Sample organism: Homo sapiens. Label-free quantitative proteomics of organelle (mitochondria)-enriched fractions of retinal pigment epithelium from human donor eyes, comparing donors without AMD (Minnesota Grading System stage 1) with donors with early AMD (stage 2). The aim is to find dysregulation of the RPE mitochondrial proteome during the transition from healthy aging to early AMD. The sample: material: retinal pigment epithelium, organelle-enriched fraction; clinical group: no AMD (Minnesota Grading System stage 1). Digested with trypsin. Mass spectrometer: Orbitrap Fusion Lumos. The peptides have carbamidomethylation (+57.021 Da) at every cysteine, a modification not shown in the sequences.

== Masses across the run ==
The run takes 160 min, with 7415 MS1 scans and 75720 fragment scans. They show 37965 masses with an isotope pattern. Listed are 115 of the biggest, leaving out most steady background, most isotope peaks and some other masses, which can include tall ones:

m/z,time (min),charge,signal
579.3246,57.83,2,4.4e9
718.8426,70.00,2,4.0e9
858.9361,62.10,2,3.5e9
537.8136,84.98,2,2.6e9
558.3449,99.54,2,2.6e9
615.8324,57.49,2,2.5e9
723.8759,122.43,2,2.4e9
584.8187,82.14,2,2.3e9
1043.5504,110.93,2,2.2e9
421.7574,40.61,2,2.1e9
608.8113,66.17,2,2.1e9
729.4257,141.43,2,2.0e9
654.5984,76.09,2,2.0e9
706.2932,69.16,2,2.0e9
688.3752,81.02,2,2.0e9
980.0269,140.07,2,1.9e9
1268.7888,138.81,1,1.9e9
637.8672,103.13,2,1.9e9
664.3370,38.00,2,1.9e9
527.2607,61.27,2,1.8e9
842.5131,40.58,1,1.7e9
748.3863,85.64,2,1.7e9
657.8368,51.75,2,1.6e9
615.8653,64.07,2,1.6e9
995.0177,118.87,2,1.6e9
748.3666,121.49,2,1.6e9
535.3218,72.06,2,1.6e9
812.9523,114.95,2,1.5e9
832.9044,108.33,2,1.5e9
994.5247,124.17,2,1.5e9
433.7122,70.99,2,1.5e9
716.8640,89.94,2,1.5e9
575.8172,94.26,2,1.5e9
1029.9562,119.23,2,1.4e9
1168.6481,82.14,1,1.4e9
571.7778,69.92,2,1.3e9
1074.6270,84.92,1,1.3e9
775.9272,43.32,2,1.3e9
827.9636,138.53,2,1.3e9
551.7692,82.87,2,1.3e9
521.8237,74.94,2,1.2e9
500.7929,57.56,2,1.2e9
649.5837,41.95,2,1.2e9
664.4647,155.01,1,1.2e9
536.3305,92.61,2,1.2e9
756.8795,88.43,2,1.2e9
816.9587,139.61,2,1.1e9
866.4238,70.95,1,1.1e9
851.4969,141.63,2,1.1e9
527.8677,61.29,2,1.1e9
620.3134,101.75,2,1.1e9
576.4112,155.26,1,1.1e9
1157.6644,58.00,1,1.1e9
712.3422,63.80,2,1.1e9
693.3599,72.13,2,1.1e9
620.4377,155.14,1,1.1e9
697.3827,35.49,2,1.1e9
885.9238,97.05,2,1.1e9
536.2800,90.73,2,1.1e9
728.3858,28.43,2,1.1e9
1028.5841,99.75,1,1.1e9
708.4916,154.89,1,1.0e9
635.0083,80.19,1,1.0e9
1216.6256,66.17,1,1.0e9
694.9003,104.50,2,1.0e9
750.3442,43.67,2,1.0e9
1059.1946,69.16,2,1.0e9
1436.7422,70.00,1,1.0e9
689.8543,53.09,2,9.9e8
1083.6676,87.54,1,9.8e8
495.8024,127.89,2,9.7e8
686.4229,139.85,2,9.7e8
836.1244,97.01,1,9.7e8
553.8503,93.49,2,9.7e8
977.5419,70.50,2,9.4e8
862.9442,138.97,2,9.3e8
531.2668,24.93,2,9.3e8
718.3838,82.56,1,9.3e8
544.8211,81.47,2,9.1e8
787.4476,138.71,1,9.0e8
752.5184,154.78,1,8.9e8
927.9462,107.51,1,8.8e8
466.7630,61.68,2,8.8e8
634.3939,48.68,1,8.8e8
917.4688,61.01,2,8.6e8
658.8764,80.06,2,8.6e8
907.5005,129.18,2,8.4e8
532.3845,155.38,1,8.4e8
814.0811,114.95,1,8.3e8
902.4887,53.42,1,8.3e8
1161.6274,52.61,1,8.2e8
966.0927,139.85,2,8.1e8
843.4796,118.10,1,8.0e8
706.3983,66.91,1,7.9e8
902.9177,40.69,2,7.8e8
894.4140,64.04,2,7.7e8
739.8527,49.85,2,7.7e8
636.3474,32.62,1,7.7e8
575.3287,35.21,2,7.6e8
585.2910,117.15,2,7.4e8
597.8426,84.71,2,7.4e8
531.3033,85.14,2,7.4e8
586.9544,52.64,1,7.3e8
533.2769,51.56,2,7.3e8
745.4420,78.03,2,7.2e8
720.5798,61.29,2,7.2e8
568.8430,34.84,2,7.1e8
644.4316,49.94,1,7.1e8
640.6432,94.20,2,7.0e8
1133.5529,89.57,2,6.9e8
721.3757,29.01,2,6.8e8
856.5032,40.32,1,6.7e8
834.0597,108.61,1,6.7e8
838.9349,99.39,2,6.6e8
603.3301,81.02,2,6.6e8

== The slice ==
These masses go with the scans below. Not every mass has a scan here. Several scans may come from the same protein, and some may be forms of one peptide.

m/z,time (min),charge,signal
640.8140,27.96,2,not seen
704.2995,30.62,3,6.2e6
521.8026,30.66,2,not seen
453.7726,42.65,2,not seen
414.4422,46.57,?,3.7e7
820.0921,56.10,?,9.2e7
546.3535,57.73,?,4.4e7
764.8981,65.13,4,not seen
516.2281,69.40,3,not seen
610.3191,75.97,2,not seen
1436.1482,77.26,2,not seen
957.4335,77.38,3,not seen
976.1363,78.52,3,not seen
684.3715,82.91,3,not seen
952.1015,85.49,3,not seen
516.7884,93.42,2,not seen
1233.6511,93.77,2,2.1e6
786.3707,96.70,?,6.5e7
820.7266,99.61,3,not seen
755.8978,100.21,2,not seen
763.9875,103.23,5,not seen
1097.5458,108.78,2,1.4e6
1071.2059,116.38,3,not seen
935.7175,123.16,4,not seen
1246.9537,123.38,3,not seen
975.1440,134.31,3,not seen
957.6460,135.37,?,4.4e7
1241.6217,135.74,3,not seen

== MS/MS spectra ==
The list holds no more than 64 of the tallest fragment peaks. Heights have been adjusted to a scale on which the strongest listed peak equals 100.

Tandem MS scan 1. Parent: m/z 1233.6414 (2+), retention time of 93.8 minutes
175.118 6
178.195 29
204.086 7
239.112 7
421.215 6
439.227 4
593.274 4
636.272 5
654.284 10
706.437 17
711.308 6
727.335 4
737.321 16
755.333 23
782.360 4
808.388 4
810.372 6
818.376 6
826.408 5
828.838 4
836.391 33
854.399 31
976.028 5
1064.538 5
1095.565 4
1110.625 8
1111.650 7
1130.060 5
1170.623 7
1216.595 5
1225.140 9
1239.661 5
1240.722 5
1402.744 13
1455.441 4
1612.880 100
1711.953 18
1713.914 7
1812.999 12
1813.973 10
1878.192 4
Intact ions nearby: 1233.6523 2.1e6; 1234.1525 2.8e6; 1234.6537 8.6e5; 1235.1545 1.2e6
Interpretation: SGDGVTHTVPIYEGYALPHAILR, probability 90%
Peak labels: y(1) 175.118, y(6) 706.437, y(12) 1402.744, y(14) 1612.880, y(15) 1711.953, y(16) 1812.999, b(7) 654.284, b(8) 755.333, b(9) 854.399, b(11) 1064.538, b(7)-H2O 636.272, b(8)-H2O 737.321, b(9)-H2O 836.391, a(8) 727.335, a(9) 826.408, parent-NH3++ 1225.140, TH internal 239.112, VTHT internal 439.227

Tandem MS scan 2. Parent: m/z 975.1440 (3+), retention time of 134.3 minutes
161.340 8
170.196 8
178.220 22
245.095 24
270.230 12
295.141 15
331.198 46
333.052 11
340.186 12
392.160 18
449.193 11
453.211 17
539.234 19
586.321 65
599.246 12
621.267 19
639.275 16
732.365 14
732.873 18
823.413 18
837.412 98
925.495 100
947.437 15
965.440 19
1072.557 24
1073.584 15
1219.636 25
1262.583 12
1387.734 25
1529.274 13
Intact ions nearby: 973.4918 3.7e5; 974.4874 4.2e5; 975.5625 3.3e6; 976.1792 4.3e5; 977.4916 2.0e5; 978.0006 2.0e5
Interpretation: PGYYSAPQTPLSPTPM[+15.9949]FFPLEPSAPSK, probability 85%
Peak labels: y(3) 331.198, y(6) 586.321, y(9) 925.495, y(10) 1072.557, y(11) 1219.636, y(13)++ 732.365, b(6) 639.275, b(9) 965.440, b(12) 1262.583, b(6)-H2O 621.267, b(9)-H2O 947.437, PM[+15.9949] internal 245.095, FF internal 295.141, PLE internal 340.186, PM[+15.9949]FF internal 539.234, y(13)++ 13C 732.873

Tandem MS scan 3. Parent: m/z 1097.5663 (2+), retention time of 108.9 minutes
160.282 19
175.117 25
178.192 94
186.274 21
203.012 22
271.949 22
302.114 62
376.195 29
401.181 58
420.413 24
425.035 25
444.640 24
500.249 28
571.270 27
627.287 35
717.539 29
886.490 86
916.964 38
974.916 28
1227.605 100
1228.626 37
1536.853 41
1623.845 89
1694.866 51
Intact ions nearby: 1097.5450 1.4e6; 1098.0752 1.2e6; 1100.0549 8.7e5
Interpretation: DWVVAPISVPEN[+0.9840]GKGPFPQR, probability 90%
Peak labels: y(1) 175.117, y(8) 886.490, y(11) 1227.605, y(15) 1623.845, y(16) 1694.866, b(2) 302.114, b(3) 401.181, b(4) 500.249

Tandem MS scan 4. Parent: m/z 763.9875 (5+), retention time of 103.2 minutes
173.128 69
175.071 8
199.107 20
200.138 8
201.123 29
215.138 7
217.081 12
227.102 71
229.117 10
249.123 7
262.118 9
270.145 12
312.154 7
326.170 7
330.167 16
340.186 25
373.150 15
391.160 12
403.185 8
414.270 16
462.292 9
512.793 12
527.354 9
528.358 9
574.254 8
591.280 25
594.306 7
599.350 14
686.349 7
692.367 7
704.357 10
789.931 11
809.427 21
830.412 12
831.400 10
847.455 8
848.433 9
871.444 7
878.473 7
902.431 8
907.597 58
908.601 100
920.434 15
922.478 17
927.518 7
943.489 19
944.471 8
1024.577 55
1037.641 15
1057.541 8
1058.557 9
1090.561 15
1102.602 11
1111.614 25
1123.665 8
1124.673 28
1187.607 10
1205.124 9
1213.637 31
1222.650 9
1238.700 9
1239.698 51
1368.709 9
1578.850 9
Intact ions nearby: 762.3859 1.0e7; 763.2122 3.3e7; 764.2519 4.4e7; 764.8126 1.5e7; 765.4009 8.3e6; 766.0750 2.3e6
Interpretation: TVEFNLTDMPEIPENHLKEPLEQSPTNIHTTLK, probability 90%
Peak labels: y(4) 462.292, y(5) 599.350, y(8) 927.518, y(9) 1024.577, y(9)++ 512.793, y(10) 1111.614, y(12) 1368.709, y(14) 1578.850, y(14)++ 789.931, y(21)++ 1213.637, y(21)+++ 809.427, y(24)+++ 922.478, b(2) 201.123, b(3) 330.167, b(5) 591.280, b(6) 704.357, b(8) 920.434, b(23)+++ 902.431, y(11)-NH3 1222.650, y(21)-NH3++ 1205.124, b(3)-H2O 312.154, b(5)-NH3 574.254, b(6)-H2O 686.349, a(2) 173.128, PEI internal 340.186, EFN-H2O internal 373.150, EFN internal 391.160

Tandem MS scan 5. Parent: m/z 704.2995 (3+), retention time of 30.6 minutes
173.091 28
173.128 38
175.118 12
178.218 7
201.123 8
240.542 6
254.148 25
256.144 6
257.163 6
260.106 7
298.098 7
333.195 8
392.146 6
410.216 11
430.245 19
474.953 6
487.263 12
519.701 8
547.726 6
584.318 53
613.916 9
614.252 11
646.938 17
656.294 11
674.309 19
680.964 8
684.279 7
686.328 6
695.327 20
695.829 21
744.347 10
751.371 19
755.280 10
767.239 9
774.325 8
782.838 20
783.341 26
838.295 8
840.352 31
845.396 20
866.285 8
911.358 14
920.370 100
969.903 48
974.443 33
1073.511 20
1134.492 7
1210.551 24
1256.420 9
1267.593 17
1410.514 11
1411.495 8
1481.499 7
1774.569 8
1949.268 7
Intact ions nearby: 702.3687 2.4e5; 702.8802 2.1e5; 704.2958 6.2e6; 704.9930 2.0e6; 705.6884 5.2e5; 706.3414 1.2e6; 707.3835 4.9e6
Interpretation: ATVCDCHGHVETCPGPWK, probability 99%
Peak labels: y(2) 333.195, y(3) 430.245, y(4) 487.263, y(5) 584.318, y(6) 744.347, y(7) 845.396, y(8) 974.443, y(9) 1073.511, y(10) 1210.551, y(11) 1267.593, y(13)++ 782.838, y(14)++ 840.352, y(15)++ 920.370, y(15)+++ 613.916, y(16)++ 969.903, y(16)+++ 646.938, b(2) 173.091, b(9)++ 519.701, b(12)++ 684.279, y(13)-NH3++ 774.325, y(15)-H2O++ 911.358, b(3)-H2O 254.148, b(13)-H2O++ 755.280, TV-CO internal 173.128, TV internal 201.123, VC internal 260.106, CH internal 298.098, y(15)+++ 13C 614.252, y(13)++ 13C 783.341

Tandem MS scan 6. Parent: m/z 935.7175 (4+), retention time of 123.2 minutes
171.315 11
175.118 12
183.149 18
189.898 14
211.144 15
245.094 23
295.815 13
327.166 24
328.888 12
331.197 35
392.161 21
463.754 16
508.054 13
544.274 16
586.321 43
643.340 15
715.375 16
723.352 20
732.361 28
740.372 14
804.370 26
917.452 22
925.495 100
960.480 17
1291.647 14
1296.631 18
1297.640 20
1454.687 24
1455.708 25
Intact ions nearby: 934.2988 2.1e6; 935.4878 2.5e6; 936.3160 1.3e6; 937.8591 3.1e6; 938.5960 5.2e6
Interpretation: SAPLYQRPGYYSAPQTPLSPTPM[+15.9949]FFPLEPSAPSK at M+1, probability 55%
Peak labels: y(3) 331.197, y(6) 586.321, y(7) 715.375, y(9) 925.495, y(13)++ 732.361, b(11) 1296.631, b(13) 1454.687, y(13)-H2O++ 723.352, PL-CO internal 183.149, PL internal 211.144, PM[+15.9949] internal 245.094, PQT internal 327.166, PM[+15.9949]F internal 392.161, b(11) 13C 1297.640

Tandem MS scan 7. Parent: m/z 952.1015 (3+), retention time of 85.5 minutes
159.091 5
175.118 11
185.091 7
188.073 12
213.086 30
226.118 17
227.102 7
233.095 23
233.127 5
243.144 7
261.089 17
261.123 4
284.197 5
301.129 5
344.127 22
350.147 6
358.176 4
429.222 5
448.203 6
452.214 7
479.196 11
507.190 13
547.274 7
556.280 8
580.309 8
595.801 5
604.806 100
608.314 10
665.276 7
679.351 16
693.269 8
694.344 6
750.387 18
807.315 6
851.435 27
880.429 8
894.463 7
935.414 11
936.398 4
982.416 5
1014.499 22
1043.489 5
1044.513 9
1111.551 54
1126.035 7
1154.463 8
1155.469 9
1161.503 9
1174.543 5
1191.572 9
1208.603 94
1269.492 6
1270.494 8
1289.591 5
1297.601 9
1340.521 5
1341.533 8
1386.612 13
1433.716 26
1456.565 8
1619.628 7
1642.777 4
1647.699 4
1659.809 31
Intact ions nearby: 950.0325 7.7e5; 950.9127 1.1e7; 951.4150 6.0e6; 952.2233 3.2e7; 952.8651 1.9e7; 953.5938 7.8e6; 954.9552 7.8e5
Interpretation: MEPDMYWNKPEPQPPYTAASAQFR, probability 99%
Peak labels: y(1) 175.118, y(5) 608.314, y(6) 679.351, y(7) 750.387, y(8) 851.435, y(9) 1014.499, y(10) 1111.551, y(10)++ 556.280, y(11) 1208.603, y(11)++ 604.806, y(13) 1433.716, y(15) 1659.809, y(16)++ 894.463, y(18)++ 1044.513, y(20)++ 1191.572, y(22)++ 1297.601, b(2) 261.089, y(10)-H2O++ 547.274, y(11)-H2O++ 595.801, y(15)-NH3 1642.777, a(2) 233.095, PD-CO internal 185.091, PD internal 213.086, PQ internal 226.118, EP internal 227.102, PY-CO internal 233.127, NK internal 243.144, PY internal 261.123, WN internal 301.129, PDM internal 344.127, YW internal 350.147, PPY internal 358.176, WNK internal 429.222, PEPQ internal 452.214, PDMY internal 507.190, PDMYW internal 693.269, PDMYWN internal 807.315, W immonium 159.091

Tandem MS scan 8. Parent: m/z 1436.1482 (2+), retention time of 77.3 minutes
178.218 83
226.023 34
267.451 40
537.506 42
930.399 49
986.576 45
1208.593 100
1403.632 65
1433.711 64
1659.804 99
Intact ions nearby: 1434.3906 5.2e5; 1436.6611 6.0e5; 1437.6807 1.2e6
Interpretation: M[+15.9949]EPDMYWNKPEPQPPYTAASAQFR at M+1, probability 25%; or MEPDM[+15.9949]YWNKPEPQPPYTAASAQFR at M+1, probability 25%; or MEPDMYW[+15.9949]NKPEPQPPYTAASAQFR at M+1, probability 5%
Peak labels (top candidate): y(11) 1208.593, y(13) 1433.711, y(15) 1659.804

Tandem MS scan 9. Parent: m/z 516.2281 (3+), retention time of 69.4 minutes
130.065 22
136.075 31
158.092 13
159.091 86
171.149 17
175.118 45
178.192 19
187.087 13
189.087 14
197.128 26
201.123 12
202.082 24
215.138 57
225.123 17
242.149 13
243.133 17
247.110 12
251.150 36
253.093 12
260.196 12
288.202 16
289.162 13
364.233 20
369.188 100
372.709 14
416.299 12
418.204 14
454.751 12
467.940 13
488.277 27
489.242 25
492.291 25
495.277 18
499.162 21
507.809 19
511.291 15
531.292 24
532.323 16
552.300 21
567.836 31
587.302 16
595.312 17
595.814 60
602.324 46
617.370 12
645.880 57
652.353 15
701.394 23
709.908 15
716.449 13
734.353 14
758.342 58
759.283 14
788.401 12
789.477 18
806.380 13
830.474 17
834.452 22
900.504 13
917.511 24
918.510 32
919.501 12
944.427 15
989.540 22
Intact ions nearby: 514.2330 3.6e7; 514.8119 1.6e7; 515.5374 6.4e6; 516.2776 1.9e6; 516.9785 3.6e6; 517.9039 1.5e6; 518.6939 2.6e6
Interpretation: DHMDPYWALENR, probability 99%
Peak labels: y(1) 175.118, y(2) 289.162, y(3) 418.204, y(4) 531.292, y(5) 602.324, y(6) 788.401, b(2) 253.093, b(4) 499.162, b(6) 759.283, y(1)-NH3 158.092, Y immonium 136.075, W immonium 159.091

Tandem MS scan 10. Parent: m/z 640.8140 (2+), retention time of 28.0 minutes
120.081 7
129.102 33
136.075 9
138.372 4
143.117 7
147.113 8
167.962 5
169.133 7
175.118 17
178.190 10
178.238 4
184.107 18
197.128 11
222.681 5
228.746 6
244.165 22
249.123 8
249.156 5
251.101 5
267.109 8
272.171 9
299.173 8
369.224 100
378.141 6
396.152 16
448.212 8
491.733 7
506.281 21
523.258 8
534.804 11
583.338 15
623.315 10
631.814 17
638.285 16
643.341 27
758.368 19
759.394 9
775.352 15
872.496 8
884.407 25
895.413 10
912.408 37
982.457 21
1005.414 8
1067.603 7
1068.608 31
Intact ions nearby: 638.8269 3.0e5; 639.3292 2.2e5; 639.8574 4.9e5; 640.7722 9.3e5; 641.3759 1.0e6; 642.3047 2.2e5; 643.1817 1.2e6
Interpretation: GLQSHDHHPPR, probability 99%
Peak labels: y(1) 175.118, y(2) 272.171, y(3) 369.224, y(4) 506.281, y(5) 643.341, y(6) 758.368, y(7)++ 448.212, y(8) 982.457, y(8)++ 491.733, b(3) 299.173, b(5) 523.258, b(6) 638.285, b(7) 775.352, b(8) 912.408, a(2) 143.117, a(8) 884.407, parent-H2O++ 631.814

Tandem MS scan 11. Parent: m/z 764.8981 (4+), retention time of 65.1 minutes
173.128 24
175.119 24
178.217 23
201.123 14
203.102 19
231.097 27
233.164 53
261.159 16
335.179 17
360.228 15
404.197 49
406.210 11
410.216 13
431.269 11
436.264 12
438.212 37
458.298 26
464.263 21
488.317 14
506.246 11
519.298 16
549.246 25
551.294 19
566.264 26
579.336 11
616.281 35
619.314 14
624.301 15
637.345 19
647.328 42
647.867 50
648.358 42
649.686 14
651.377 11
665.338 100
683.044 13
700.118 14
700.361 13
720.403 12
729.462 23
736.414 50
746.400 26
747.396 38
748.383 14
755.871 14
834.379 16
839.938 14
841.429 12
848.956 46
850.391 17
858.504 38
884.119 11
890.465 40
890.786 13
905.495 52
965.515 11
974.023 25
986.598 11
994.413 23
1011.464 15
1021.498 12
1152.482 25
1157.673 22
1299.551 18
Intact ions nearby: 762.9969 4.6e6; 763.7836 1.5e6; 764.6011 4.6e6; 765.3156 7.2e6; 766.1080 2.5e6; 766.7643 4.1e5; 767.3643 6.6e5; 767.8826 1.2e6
Interpretation: FLKQDTYDVHLSLSDHGNKEQLTVIR, probability 99%
Peak labels: y(1) 175.119, y(4) 488.317, y(6) 729.462, y(7) 858.504, y(8) 986.598, y(10) 1157.673, y(10)++ 579.336, y(11)++ 647.867, y(15)++ 848.956, y(16)++ 905.495, y(17)++ 974.023, y(17)+++ 649.686, b(2) 261.159, b(8) 1011.464, b(8)++ 506.246, b(10)++ 624.301, b(23)+++ 890.786, y(15)-H2O++ 839.938, y(17)-NH3++ 965.515, a(2) 233.164

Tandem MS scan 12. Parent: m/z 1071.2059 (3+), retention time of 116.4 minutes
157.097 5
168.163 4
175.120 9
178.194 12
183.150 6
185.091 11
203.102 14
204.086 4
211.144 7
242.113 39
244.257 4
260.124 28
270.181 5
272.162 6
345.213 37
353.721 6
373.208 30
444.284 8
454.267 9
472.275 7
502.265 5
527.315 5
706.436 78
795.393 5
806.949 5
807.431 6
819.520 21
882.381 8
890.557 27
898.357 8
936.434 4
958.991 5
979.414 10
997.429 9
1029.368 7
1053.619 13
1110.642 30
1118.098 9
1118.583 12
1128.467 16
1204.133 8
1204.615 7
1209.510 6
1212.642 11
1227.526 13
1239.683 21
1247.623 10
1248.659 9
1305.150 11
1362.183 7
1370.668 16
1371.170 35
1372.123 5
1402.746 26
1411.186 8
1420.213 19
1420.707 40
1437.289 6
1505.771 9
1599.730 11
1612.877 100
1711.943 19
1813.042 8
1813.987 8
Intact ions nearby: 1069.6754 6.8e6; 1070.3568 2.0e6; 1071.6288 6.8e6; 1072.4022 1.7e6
Interpretation: TTGIVMDSGDGVT[+27.9949]HTVPIYEGYALPHAILR, probability 45%; or TTGIVMDSGDGVTHT[+27.9949]VPIYEGYALPHAILR, probability 40%
Peak labels (top candidate): y(1) 175.120, y(6) 706.436, y(6)++ 353.721, y(7) 819.520, y(8) 890.557, y(9) 1053.619, y(9)++ 527.315, y(10) 1110.642, y(11) 1239.683, y(12) 1402.746, y(14) 1612.877, y(14)++ 806.949, y(15) 1711.943, y(20)++ 1118.098, y(22)++ 1204.133, y(24)++ 1305.150, y(26)++ 1420.213, b(2) 203.102, b(3) 260.124, b(4) 373.208, b(5) 472.275, b(16) 1599.730, b(2)-H2O 185.091, b(3)-H2O 242.113, b(5)-H2O 454.267, a(4) 345.213, a(5) 444.284, GV internal 157.097, PI-CO internal 183.150, PI internal 211.144, GIV internal 270.181, TGI internal 272.162, y(26)++ 13C 1420.707

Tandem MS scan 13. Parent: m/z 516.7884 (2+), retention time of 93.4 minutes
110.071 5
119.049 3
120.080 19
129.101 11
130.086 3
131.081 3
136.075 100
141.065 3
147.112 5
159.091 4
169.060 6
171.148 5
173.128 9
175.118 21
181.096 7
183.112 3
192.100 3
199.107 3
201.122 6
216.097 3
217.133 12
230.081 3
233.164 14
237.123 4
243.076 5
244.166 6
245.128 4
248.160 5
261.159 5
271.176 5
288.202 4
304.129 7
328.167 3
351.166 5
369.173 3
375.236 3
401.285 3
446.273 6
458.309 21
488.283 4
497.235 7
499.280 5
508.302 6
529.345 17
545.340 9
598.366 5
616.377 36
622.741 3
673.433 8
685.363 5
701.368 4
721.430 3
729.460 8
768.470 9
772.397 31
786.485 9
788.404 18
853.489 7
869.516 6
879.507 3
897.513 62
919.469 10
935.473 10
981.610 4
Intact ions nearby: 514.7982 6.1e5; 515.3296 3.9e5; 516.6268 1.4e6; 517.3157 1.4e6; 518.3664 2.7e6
Interpretation: [-17.0265]-QVTNVFITK, probability 60%; or LSSDTALLGR, probability 15%
Peak labels (top candidate): y(1) 147.112, y(2) 248.160, y(6) 721.430, y(1)-H2O 129.101, y(1)-NH3 130.086, a(2) 183.112, F immonium 120.080

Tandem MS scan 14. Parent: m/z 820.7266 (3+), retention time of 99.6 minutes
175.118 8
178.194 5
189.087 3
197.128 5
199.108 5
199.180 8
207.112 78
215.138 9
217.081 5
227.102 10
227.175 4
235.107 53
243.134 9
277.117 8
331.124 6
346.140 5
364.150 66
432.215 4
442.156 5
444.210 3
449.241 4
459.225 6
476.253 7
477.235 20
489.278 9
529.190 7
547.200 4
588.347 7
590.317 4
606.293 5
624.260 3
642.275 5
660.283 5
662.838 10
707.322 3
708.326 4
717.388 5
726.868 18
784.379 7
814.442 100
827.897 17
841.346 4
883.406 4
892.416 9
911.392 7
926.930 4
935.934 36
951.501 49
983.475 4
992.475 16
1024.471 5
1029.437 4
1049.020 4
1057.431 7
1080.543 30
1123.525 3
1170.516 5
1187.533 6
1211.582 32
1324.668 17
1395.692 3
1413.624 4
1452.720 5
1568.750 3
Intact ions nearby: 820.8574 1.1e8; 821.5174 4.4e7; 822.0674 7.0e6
Interpretation: SFELLSESDGALMEHPEVSQVR, probability 99%
Peak labels: y(1) 175.118, y(4) 489.278, y(5) 588.347, y(6) 717.388, y(7) 814.442, y(8) 951.501, y(8)++ 476.253, y(9) 1080.543, y(10) 1211.582, y(10)++ 606.293, y(11) 1324.668, y(11)++ 662.838, y(12) 1395.692, y(13) 1452.720, y(13)++ 726.868, y(14)++ 784.379, y(15)++ 827.897, y(16)++ 892.416, y(17)++ 935.934, y(18)++ 992.475, y(19)++ 1049.020, b(2) 235.107, b(3) 364.150, b(4) 477.235, b(5) 590.317, y(16)-H2O++ 883.406, y(17)-H2O++ 926.930, y(18)-H2O++ 983.475, b(3)-H2O 346.140, b(4)-H2O 459.225, a(2) 207.112, a(4) 449.241, SE-CO internal 189.087, PE-CO internal 199.108, LL-CO internal 199.180, EL-CO internal 215.138, SE internal 217.081, PE internal 227.102, LL internal 227.175, EL internal 243.134, FE internal 277.117, SDGA internal 331.124, EVSQ internal 444.210

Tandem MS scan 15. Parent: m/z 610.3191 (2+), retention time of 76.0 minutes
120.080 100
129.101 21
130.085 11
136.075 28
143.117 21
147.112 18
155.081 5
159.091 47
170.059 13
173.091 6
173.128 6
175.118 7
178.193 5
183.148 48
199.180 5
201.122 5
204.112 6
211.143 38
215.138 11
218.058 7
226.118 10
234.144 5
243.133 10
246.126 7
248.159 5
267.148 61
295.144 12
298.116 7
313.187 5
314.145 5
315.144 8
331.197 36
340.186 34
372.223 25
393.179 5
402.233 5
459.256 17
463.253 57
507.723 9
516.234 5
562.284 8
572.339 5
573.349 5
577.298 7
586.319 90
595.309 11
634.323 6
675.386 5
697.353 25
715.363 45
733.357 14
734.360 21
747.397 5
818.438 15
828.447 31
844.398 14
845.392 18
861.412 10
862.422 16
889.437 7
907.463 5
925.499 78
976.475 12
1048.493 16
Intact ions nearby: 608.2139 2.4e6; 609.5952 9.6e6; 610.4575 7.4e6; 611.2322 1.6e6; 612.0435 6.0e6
Against scan 2, this peptide measures about 1703.79 Da lighter. The peaks in common include that scan's y(3), y(6) and y(9).
Interpretation: FFPLEPSAPSK, probability 99%
Peak labels: y(1) 147.112, y(2) 234.144, y(3) 331.197, y(4) 402.233, y(6) 586.319, y(7) 715.363, y(8) 828.447, y(9) 925.499, y(9)++ 463.253, b(2) 295.144, b(5) 634.323, b(8) 889.437, y(1)-H2O 129.101, y(1)-NH3 130.085, y(3)-H2O 313.187, y(7)-H2O 697.353, a(2) 267.148, PL-CO internal 183.148, PL internal 211.143, LE-CO internal 215.138, LE internal 243.133, PLE internal 340.186, PLEPSA internal 595.309, F immonium 120.080

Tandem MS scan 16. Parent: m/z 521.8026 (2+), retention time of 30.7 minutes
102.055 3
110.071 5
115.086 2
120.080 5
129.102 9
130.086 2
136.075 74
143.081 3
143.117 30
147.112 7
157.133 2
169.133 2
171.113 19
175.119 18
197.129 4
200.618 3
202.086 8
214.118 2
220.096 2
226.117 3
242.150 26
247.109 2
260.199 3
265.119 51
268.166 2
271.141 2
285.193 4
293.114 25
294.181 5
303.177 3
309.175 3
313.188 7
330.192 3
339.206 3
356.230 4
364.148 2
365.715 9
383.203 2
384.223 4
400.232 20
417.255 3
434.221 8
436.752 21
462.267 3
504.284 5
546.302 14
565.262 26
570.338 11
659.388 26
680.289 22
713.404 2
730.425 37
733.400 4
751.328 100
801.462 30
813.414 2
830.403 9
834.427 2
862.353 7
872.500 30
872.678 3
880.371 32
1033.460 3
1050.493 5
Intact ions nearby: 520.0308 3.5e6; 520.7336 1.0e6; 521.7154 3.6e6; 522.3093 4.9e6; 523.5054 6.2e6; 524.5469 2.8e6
Interpretation: GLAAALENKR, probability 99%
Peak labels: y(1) 175.119, y(3) 417.255, y(4) 546.302, y(5) 659.388, y(5)++ 330.192, y(6) 730.425, y(6)++ 365.715, y(7) 801.462, y(8) 872.500, y(8)++ 436.752, b(2) 171.113, b(3) 242.150, b(4) 313.188, b(5) 384.223, y(3)-NH3 400.232, y(6)-NH3 713.404, a(2) 143.117, a(4) 285.193, a(5) 356.230, AAA internal 214.118, E immonium 102.055
Another precursor seems to contribute: YEADMCVR (2+), giving b(2) 293.114, y(3) 434.221, y(4) 565.262, y(5) 680.289, y(6) 751.328, y(7) 880.371

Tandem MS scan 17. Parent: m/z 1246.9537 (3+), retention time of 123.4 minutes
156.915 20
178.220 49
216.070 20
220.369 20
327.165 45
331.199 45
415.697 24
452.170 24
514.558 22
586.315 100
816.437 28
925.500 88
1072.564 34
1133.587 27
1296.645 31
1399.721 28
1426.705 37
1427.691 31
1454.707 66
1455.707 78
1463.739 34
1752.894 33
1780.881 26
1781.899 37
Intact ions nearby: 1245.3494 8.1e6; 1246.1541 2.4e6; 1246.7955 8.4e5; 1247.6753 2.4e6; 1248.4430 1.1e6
Against scan 2, the neutral mass is about 815.43 Da heavier. The peaks in common include that scan's y(3), y(6), y(9) and y(10). Shifted by that mass: that scan's b(6) to 1454.707 (b(13) here), b(9) to 1780.881 (b(16) here).
Interpretation: SAPLYQRPGYYSAPQTPLSPTPM[+15.9949]FFPLEPSAPSK, probability 90%
Peak labels: y(3) 331.199, y(6) 586.315, y(9) 925.500, y(10) 1072.564, y(13) 1463.739, b(7) 816.437, b(10) 1133.587, b(11) 1296.645, b(13) 1454.707, b(16) 1780.881, y(13)-CH4SO 1399.721, y(32)-H2O++ 1781.899, PQT internal 327.165, b(13) 13C 1455.707

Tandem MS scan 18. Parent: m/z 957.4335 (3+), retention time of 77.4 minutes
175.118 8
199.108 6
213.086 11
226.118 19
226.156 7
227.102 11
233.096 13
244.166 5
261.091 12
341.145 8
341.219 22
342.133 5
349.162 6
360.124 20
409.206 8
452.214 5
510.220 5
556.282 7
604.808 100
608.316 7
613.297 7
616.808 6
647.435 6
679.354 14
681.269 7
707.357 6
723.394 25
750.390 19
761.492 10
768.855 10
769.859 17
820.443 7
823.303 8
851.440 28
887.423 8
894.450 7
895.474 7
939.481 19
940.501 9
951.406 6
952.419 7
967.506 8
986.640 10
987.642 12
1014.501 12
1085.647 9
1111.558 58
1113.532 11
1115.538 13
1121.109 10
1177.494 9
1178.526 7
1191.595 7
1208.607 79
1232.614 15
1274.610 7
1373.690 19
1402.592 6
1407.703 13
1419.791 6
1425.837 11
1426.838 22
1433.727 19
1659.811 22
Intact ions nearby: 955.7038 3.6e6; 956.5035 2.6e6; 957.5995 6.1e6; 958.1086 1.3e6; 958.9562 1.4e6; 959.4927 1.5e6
Against scan 7, this peptide measures about 16.00 Da heavier. Recurring here: scan 7's y(8), y(9), y(10), y(10)++, y(11), y(11)++, y(13) and y(15).
Interpretation: MEPDM[+15.9949]YWNKPEPQPPYTAASAQFR, probability 95%
Peak labels: y(1) 175.118, y(5) 608.316, y(6) 679.354, y(7) 750.390, y(8) 851.440, y(9) 1014.501, y(10) 1111.558, y(10)++ 556.282, y(11) 1208.607, y(11)++ 604.808, y(13) 1433.727, y(15) 1659.811, b(2) 261.091, a(2) 233.096, EP-CO internal 199.108, PD internal 213.086, PQ internal 226.118, KP internal 226.156, EP internal 227.102, EPD internal 342.133, PDM[+15.9949] internal 360.124, PEPQ internal 452.214

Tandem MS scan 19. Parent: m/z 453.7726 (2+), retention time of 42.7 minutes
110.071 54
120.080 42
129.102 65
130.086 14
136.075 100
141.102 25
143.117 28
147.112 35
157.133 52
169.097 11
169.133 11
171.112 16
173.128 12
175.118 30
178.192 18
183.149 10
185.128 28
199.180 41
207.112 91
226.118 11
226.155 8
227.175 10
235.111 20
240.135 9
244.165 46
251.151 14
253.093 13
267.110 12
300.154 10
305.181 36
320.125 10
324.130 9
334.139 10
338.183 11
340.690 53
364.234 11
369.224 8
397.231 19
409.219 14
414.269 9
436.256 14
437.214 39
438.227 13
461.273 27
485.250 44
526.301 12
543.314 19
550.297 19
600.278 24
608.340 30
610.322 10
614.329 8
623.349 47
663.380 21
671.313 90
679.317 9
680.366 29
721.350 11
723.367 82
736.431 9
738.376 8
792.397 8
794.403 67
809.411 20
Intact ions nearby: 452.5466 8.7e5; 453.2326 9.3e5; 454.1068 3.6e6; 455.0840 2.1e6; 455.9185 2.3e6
Interpretation: LLHEGLPK, probability 99%
Peak labels: y(1) 147.112, y(2) 244.165, y(4) 414.269, y(5) 543.314, y(6) 680.366, y(6)++ 340.690, y(7)++ 397.231, b(2) 227.175, b(3) 364.234, b(5) 550.297, b(6) 663.380, y(1)-H2O 129.102, y(1)-NH3 130.086, y(2)-H2O 226.155, a(2) 199.180, EGL internal 300.154, HEG internal 324.130, LHEG internal 437.214, H immonium 110.071

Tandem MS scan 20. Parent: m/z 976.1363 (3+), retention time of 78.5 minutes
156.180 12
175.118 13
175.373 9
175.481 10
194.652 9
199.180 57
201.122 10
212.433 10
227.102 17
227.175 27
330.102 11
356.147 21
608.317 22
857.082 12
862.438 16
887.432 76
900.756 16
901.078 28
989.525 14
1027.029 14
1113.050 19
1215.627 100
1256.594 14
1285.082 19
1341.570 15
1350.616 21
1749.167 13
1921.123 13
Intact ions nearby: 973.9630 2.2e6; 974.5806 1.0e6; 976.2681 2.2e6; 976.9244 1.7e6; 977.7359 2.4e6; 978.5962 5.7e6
Interpretation: LIMGGDDGDHFTITTHPESNQGILTTR, probability 90%
Peak labels: y(1) 175.118, y(9) 989.525, y(11) 1215.627, y(11)++ 608.317, y(18)++ 1027.029, y(20)++ 1113.050, y(23)++ 1256.594, y(24)++ 1285.082, y(25)++ 1350.616, b(2) 227.175, a(2) 199.180, PE internal 227.102

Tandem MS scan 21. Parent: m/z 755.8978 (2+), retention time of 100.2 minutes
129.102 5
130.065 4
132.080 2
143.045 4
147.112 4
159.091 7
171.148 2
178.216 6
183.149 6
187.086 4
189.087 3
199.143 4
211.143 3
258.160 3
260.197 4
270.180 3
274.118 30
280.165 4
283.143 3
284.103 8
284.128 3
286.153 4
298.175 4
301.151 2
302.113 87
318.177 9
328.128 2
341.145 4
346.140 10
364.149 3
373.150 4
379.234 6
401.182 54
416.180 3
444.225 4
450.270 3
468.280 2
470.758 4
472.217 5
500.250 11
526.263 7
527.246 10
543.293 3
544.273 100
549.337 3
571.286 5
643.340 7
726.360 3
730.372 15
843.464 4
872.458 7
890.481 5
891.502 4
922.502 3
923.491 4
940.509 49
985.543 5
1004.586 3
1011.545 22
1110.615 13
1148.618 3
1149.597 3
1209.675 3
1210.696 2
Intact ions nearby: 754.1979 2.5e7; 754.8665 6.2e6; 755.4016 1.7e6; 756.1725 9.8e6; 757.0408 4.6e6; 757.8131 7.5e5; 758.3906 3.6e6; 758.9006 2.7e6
Relative to scan 3, this peptide measures about 683.34 Da lighter. Recurring here: scan 3's b(2), b(3) and b(4). Moved by the same mass: that scan's y(11) to 544.273 (y(5) here), y(15) to 940.509 (y(9) here), y(16) to 1011.545 (y(10) here).
Interpretation: DWVVAPISVPENGK, probability 99%
Peak labels: y(1) 147.112, y(3) 318.177, y(5) 544.273, y(6) 643.340, y(7) 730.372, y(8) 843.464, y(9) 940.509, y(9)++ 470.758, y(10) 1011.545, y(11) 1110.615, y(12) 1209.675, b(2) 302.113, b(3) 401.182, b(4) 500.250, b(5) 571.286, y(1)-H2O 129.102, y(3)-NH3 301.151, y(5)-H2O 526.263, y(5)-NH3 527.246, y(9)-H2O 922.502, y(9)-NH3 923.491, b(2)-H2O 284.103, a(2) 274.118, a(5) 543.293, VV-CO internal 171.148, PI-CO internal 183.149, VV internal 199.143, PI internal 211.143, WV-CO internal 258.160, VVA internal 270.180, PIS-H2O internal 280.165, WV internal 286.153, PIS internal 298.175, PEN internal 341.145, W immonium 159.091

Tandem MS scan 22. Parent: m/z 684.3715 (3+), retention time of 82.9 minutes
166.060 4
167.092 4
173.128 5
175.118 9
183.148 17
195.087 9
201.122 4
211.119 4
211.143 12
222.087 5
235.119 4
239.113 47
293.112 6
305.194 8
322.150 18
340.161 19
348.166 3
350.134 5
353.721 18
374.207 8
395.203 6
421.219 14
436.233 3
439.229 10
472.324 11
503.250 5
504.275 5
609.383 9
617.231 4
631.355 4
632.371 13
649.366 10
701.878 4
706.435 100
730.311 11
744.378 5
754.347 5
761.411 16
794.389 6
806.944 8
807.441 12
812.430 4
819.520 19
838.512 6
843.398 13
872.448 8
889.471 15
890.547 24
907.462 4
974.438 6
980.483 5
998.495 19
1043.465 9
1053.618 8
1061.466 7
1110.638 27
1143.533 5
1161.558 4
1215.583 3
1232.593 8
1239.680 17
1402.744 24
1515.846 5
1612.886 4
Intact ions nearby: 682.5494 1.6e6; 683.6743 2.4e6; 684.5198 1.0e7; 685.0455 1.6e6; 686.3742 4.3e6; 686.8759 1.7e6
Against scan 1, the neutral mass is about 415.18 Da lighter. The peaks in common include that scan's y(1), y(6), y(12) and y(14). Moved by the same mass: that scan's b(7) to 239.113 (b(2) here), b(8) to 340.161 (b(3) here), b(9) to 439.229 (b(4) here), b(11) to 649.366 (b(6) here).
Interpretation: THTVPIYEGYALPHAILR, probability 99%
Peak labels: y(1) 175.118, y(4) 472.324, y(5) 609.383, y(5)++ 305.194, y(6) 706.435, y(6)++ 353.721, y(7) 819.520, y(8) 890.547, y(9) 1053.618, y(10) 1110.638, y(11) 1239.680, y(12) 1402.744, y(12)++ 701.878, y(14) 1612.886, y(14)++ 806.944, b(2) 239.113, b(3) 340.161, b(4) 439.229, b(6) 649.366, b(7) 812.430, b(9) 998.495, b(10) 1161.558, b(11) 1232.593, b(3)-H2O 322.150, b(4)-H2O 421.219, b(6)-H2O 631.355, b(9)-H2O 980.483, b(10)-H2O 1143.533, a(2) 211.119, TV-CO internal 173.128, PI-CO internal 183.148, TV internal 201.122, PI internal 211.143, PH internal 235.119, YE internal 293.112, YEG internal 350.134, PIY internal 374.207, PIYE internal 503.250, y(14)++ 13C 807.441

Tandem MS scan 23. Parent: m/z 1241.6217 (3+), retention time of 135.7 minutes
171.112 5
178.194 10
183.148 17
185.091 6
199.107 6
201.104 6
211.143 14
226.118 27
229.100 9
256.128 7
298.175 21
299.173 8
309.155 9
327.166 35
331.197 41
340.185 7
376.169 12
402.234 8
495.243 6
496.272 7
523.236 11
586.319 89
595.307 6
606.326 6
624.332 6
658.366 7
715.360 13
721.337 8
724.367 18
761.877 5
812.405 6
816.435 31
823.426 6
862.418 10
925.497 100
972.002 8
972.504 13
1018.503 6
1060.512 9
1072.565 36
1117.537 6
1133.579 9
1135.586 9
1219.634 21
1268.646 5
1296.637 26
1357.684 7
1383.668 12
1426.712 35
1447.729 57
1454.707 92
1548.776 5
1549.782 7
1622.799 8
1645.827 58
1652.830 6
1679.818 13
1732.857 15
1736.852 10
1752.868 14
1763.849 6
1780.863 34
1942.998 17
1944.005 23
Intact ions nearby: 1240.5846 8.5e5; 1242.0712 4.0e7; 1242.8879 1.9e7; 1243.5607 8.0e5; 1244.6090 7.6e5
Compared with scan 17, the neutral mass is about 16.00 Da lighter. Shared peaks include that scan's b(10), b(11), b(13), b(16), y(3), y(6), y(9) and y(10). Moved by the same mass: that scan's y(13) to 1447.729.
Interpretation: SAPLYQRPGYYSAPQTPLSPTPMFFPLEPSAPSK, probability 99%
Peak labels: y(3) 331.197, y(4) 402.234, y(6) 586.319, y(7) 715.360, y(9) 925.497, y(10) 1072.565, y(11) 1219.634, y(13) 1447.729, y(13)++ 724.367, y(14) 1548.776, y(15) 1645.827, y(16) 1732.857, y(18) 1942.998, y(18)++ 972.002, b(3) 256.128, b(7) 816.435, b(10) 1133.579, b(11) 1296.637, b(12) 1383.668, b(13) 1454.707, b(15) 1679.818, b(16) 1780.863, b(16)-NH3 1763.849, b(32)-NH3++ 1736.852, a(11) 1268.646, a(13) 1426.712, a(16) 1752.868, TP-CO internal 171.112, PL-CO internal 183.148, SP internal 185.091, TP internal 199.107, PM-CO internal 201.104, PL internal 211.143, PQ internal 226.118, PM internal 229.100, PLS internal 298.175, PQT-H2O internal 309.155, PQT internal 327.166, PLE internal 340.185, PMF internal 376.169, PMFF internal 523.236, PLEPSA internal 595.307, PQTPLS internal 624.332, PLYQR internal 658.366, PTPMFF internal 721.337, y(18)++ 13C 972.504, y(14) 13C 1549.782, y(18) 13C 1944.005

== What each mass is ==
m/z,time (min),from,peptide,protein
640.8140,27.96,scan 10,GLQSHDHHPPR,BEST1
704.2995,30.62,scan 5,ATVCDCHGHVETCPGPWK,CDH3
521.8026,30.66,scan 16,GLAAALENKR,GGT1
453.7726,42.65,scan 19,LLHEGLPK,BEST1
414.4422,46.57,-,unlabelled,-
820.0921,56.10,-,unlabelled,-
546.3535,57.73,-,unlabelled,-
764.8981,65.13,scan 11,FLKQDTYDVHLSLSDHGNKEQLTVIR,CDH3
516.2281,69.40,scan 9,DHMDPYWALENR,BEST1
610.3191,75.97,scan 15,FFPLEPSAPSK,BEST1
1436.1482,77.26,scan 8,M[+15.9949]EPDMYWNKPEPQPPYTAASAQFR at M+1 (only a guess),"BEST1, if the peptide is right"
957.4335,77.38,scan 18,MEPDM[+15.9949]YWNKPEPQPPYTAASAQFR,BEST1
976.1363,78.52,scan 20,LIMGGDDGDHFTITTHPESNQGILTTR,CDH3
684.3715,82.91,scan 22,THTVPIYEGYALPHAILR,ACTB (or a close relative)
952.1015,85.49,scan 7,MEPDMYWNKPEPQPPYTAASAQFR,BEST1
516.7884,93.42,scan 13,[-17.0265]-QVTNVFITK (uncertain),"ENPP5, if the peptide is right"
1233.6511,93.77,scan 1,SGDGVTHTVPIYEGYALPHAILR,ACTB (or a close relative)
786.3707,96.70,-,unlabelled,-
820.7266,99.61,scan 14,SFELLSESDGALMEHPEVSQVR,BEST1
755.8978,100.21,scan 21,DWVVAPISVPENGK,CDH3
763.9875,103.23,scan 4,TVEFNLTDMPEIPENHLKEPLEQSPTNIHTTLK,BEST1
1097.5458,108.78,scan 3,DWVVAPISVPEN[+0.9840]GKGPFPQR,CDH3
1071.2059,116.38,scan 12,TTGIVMDSGDGVT[+27.9949]HTVPIYEGYALPHAILR (site uncertain),ACTB (or a close relative)
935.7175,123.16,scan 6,SAPLYQRPGYYSAPQTPLSPTPM[+15.9949]FFPLEPSAPSK at M+1 (uncertain),"BEST1, if the peptide is right"
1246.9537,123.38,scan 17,SAPLYQRPGYYSAPQTPLSPTPM[+15.9949]FFPLEPSAPSK,BEST1
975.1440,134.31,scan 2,PGYYSAPQTPLSPTPM[+15.9949]FFPLEPSAPSK,BEST1
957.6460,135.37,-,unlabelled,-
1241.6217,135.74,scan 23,SAPLYQRPGYYSAPQTPLSPTPMFFPLEPSAPSK,BEST1

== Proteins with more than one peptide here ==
- Scans 1, 12 and 22: 3 peptides of Actin, cytoplasmic 1 (ACTB, P60709). These scans cover residues 148-177 of its 375 residues. Each could also come from a close relative.
- Scans 2, 4, 7, 9, 10, 14, 15, 17, 18, 19 and 23: 9 peptides of Bestrophin-1 (BEST1, O76090). These scans cover residues 332-355, 395-405, 420-427, 455-488, 512-533 and 536-580 of its 585 residues. Scans 6 and 8 may belong here too.
- Scans 3, 5, 11, 20 and 21: 5 peptides of Cadherin-3 (CDH3, P22223). These scans cover residues 108-127, 367-393 and 609-652 of its 829 residues.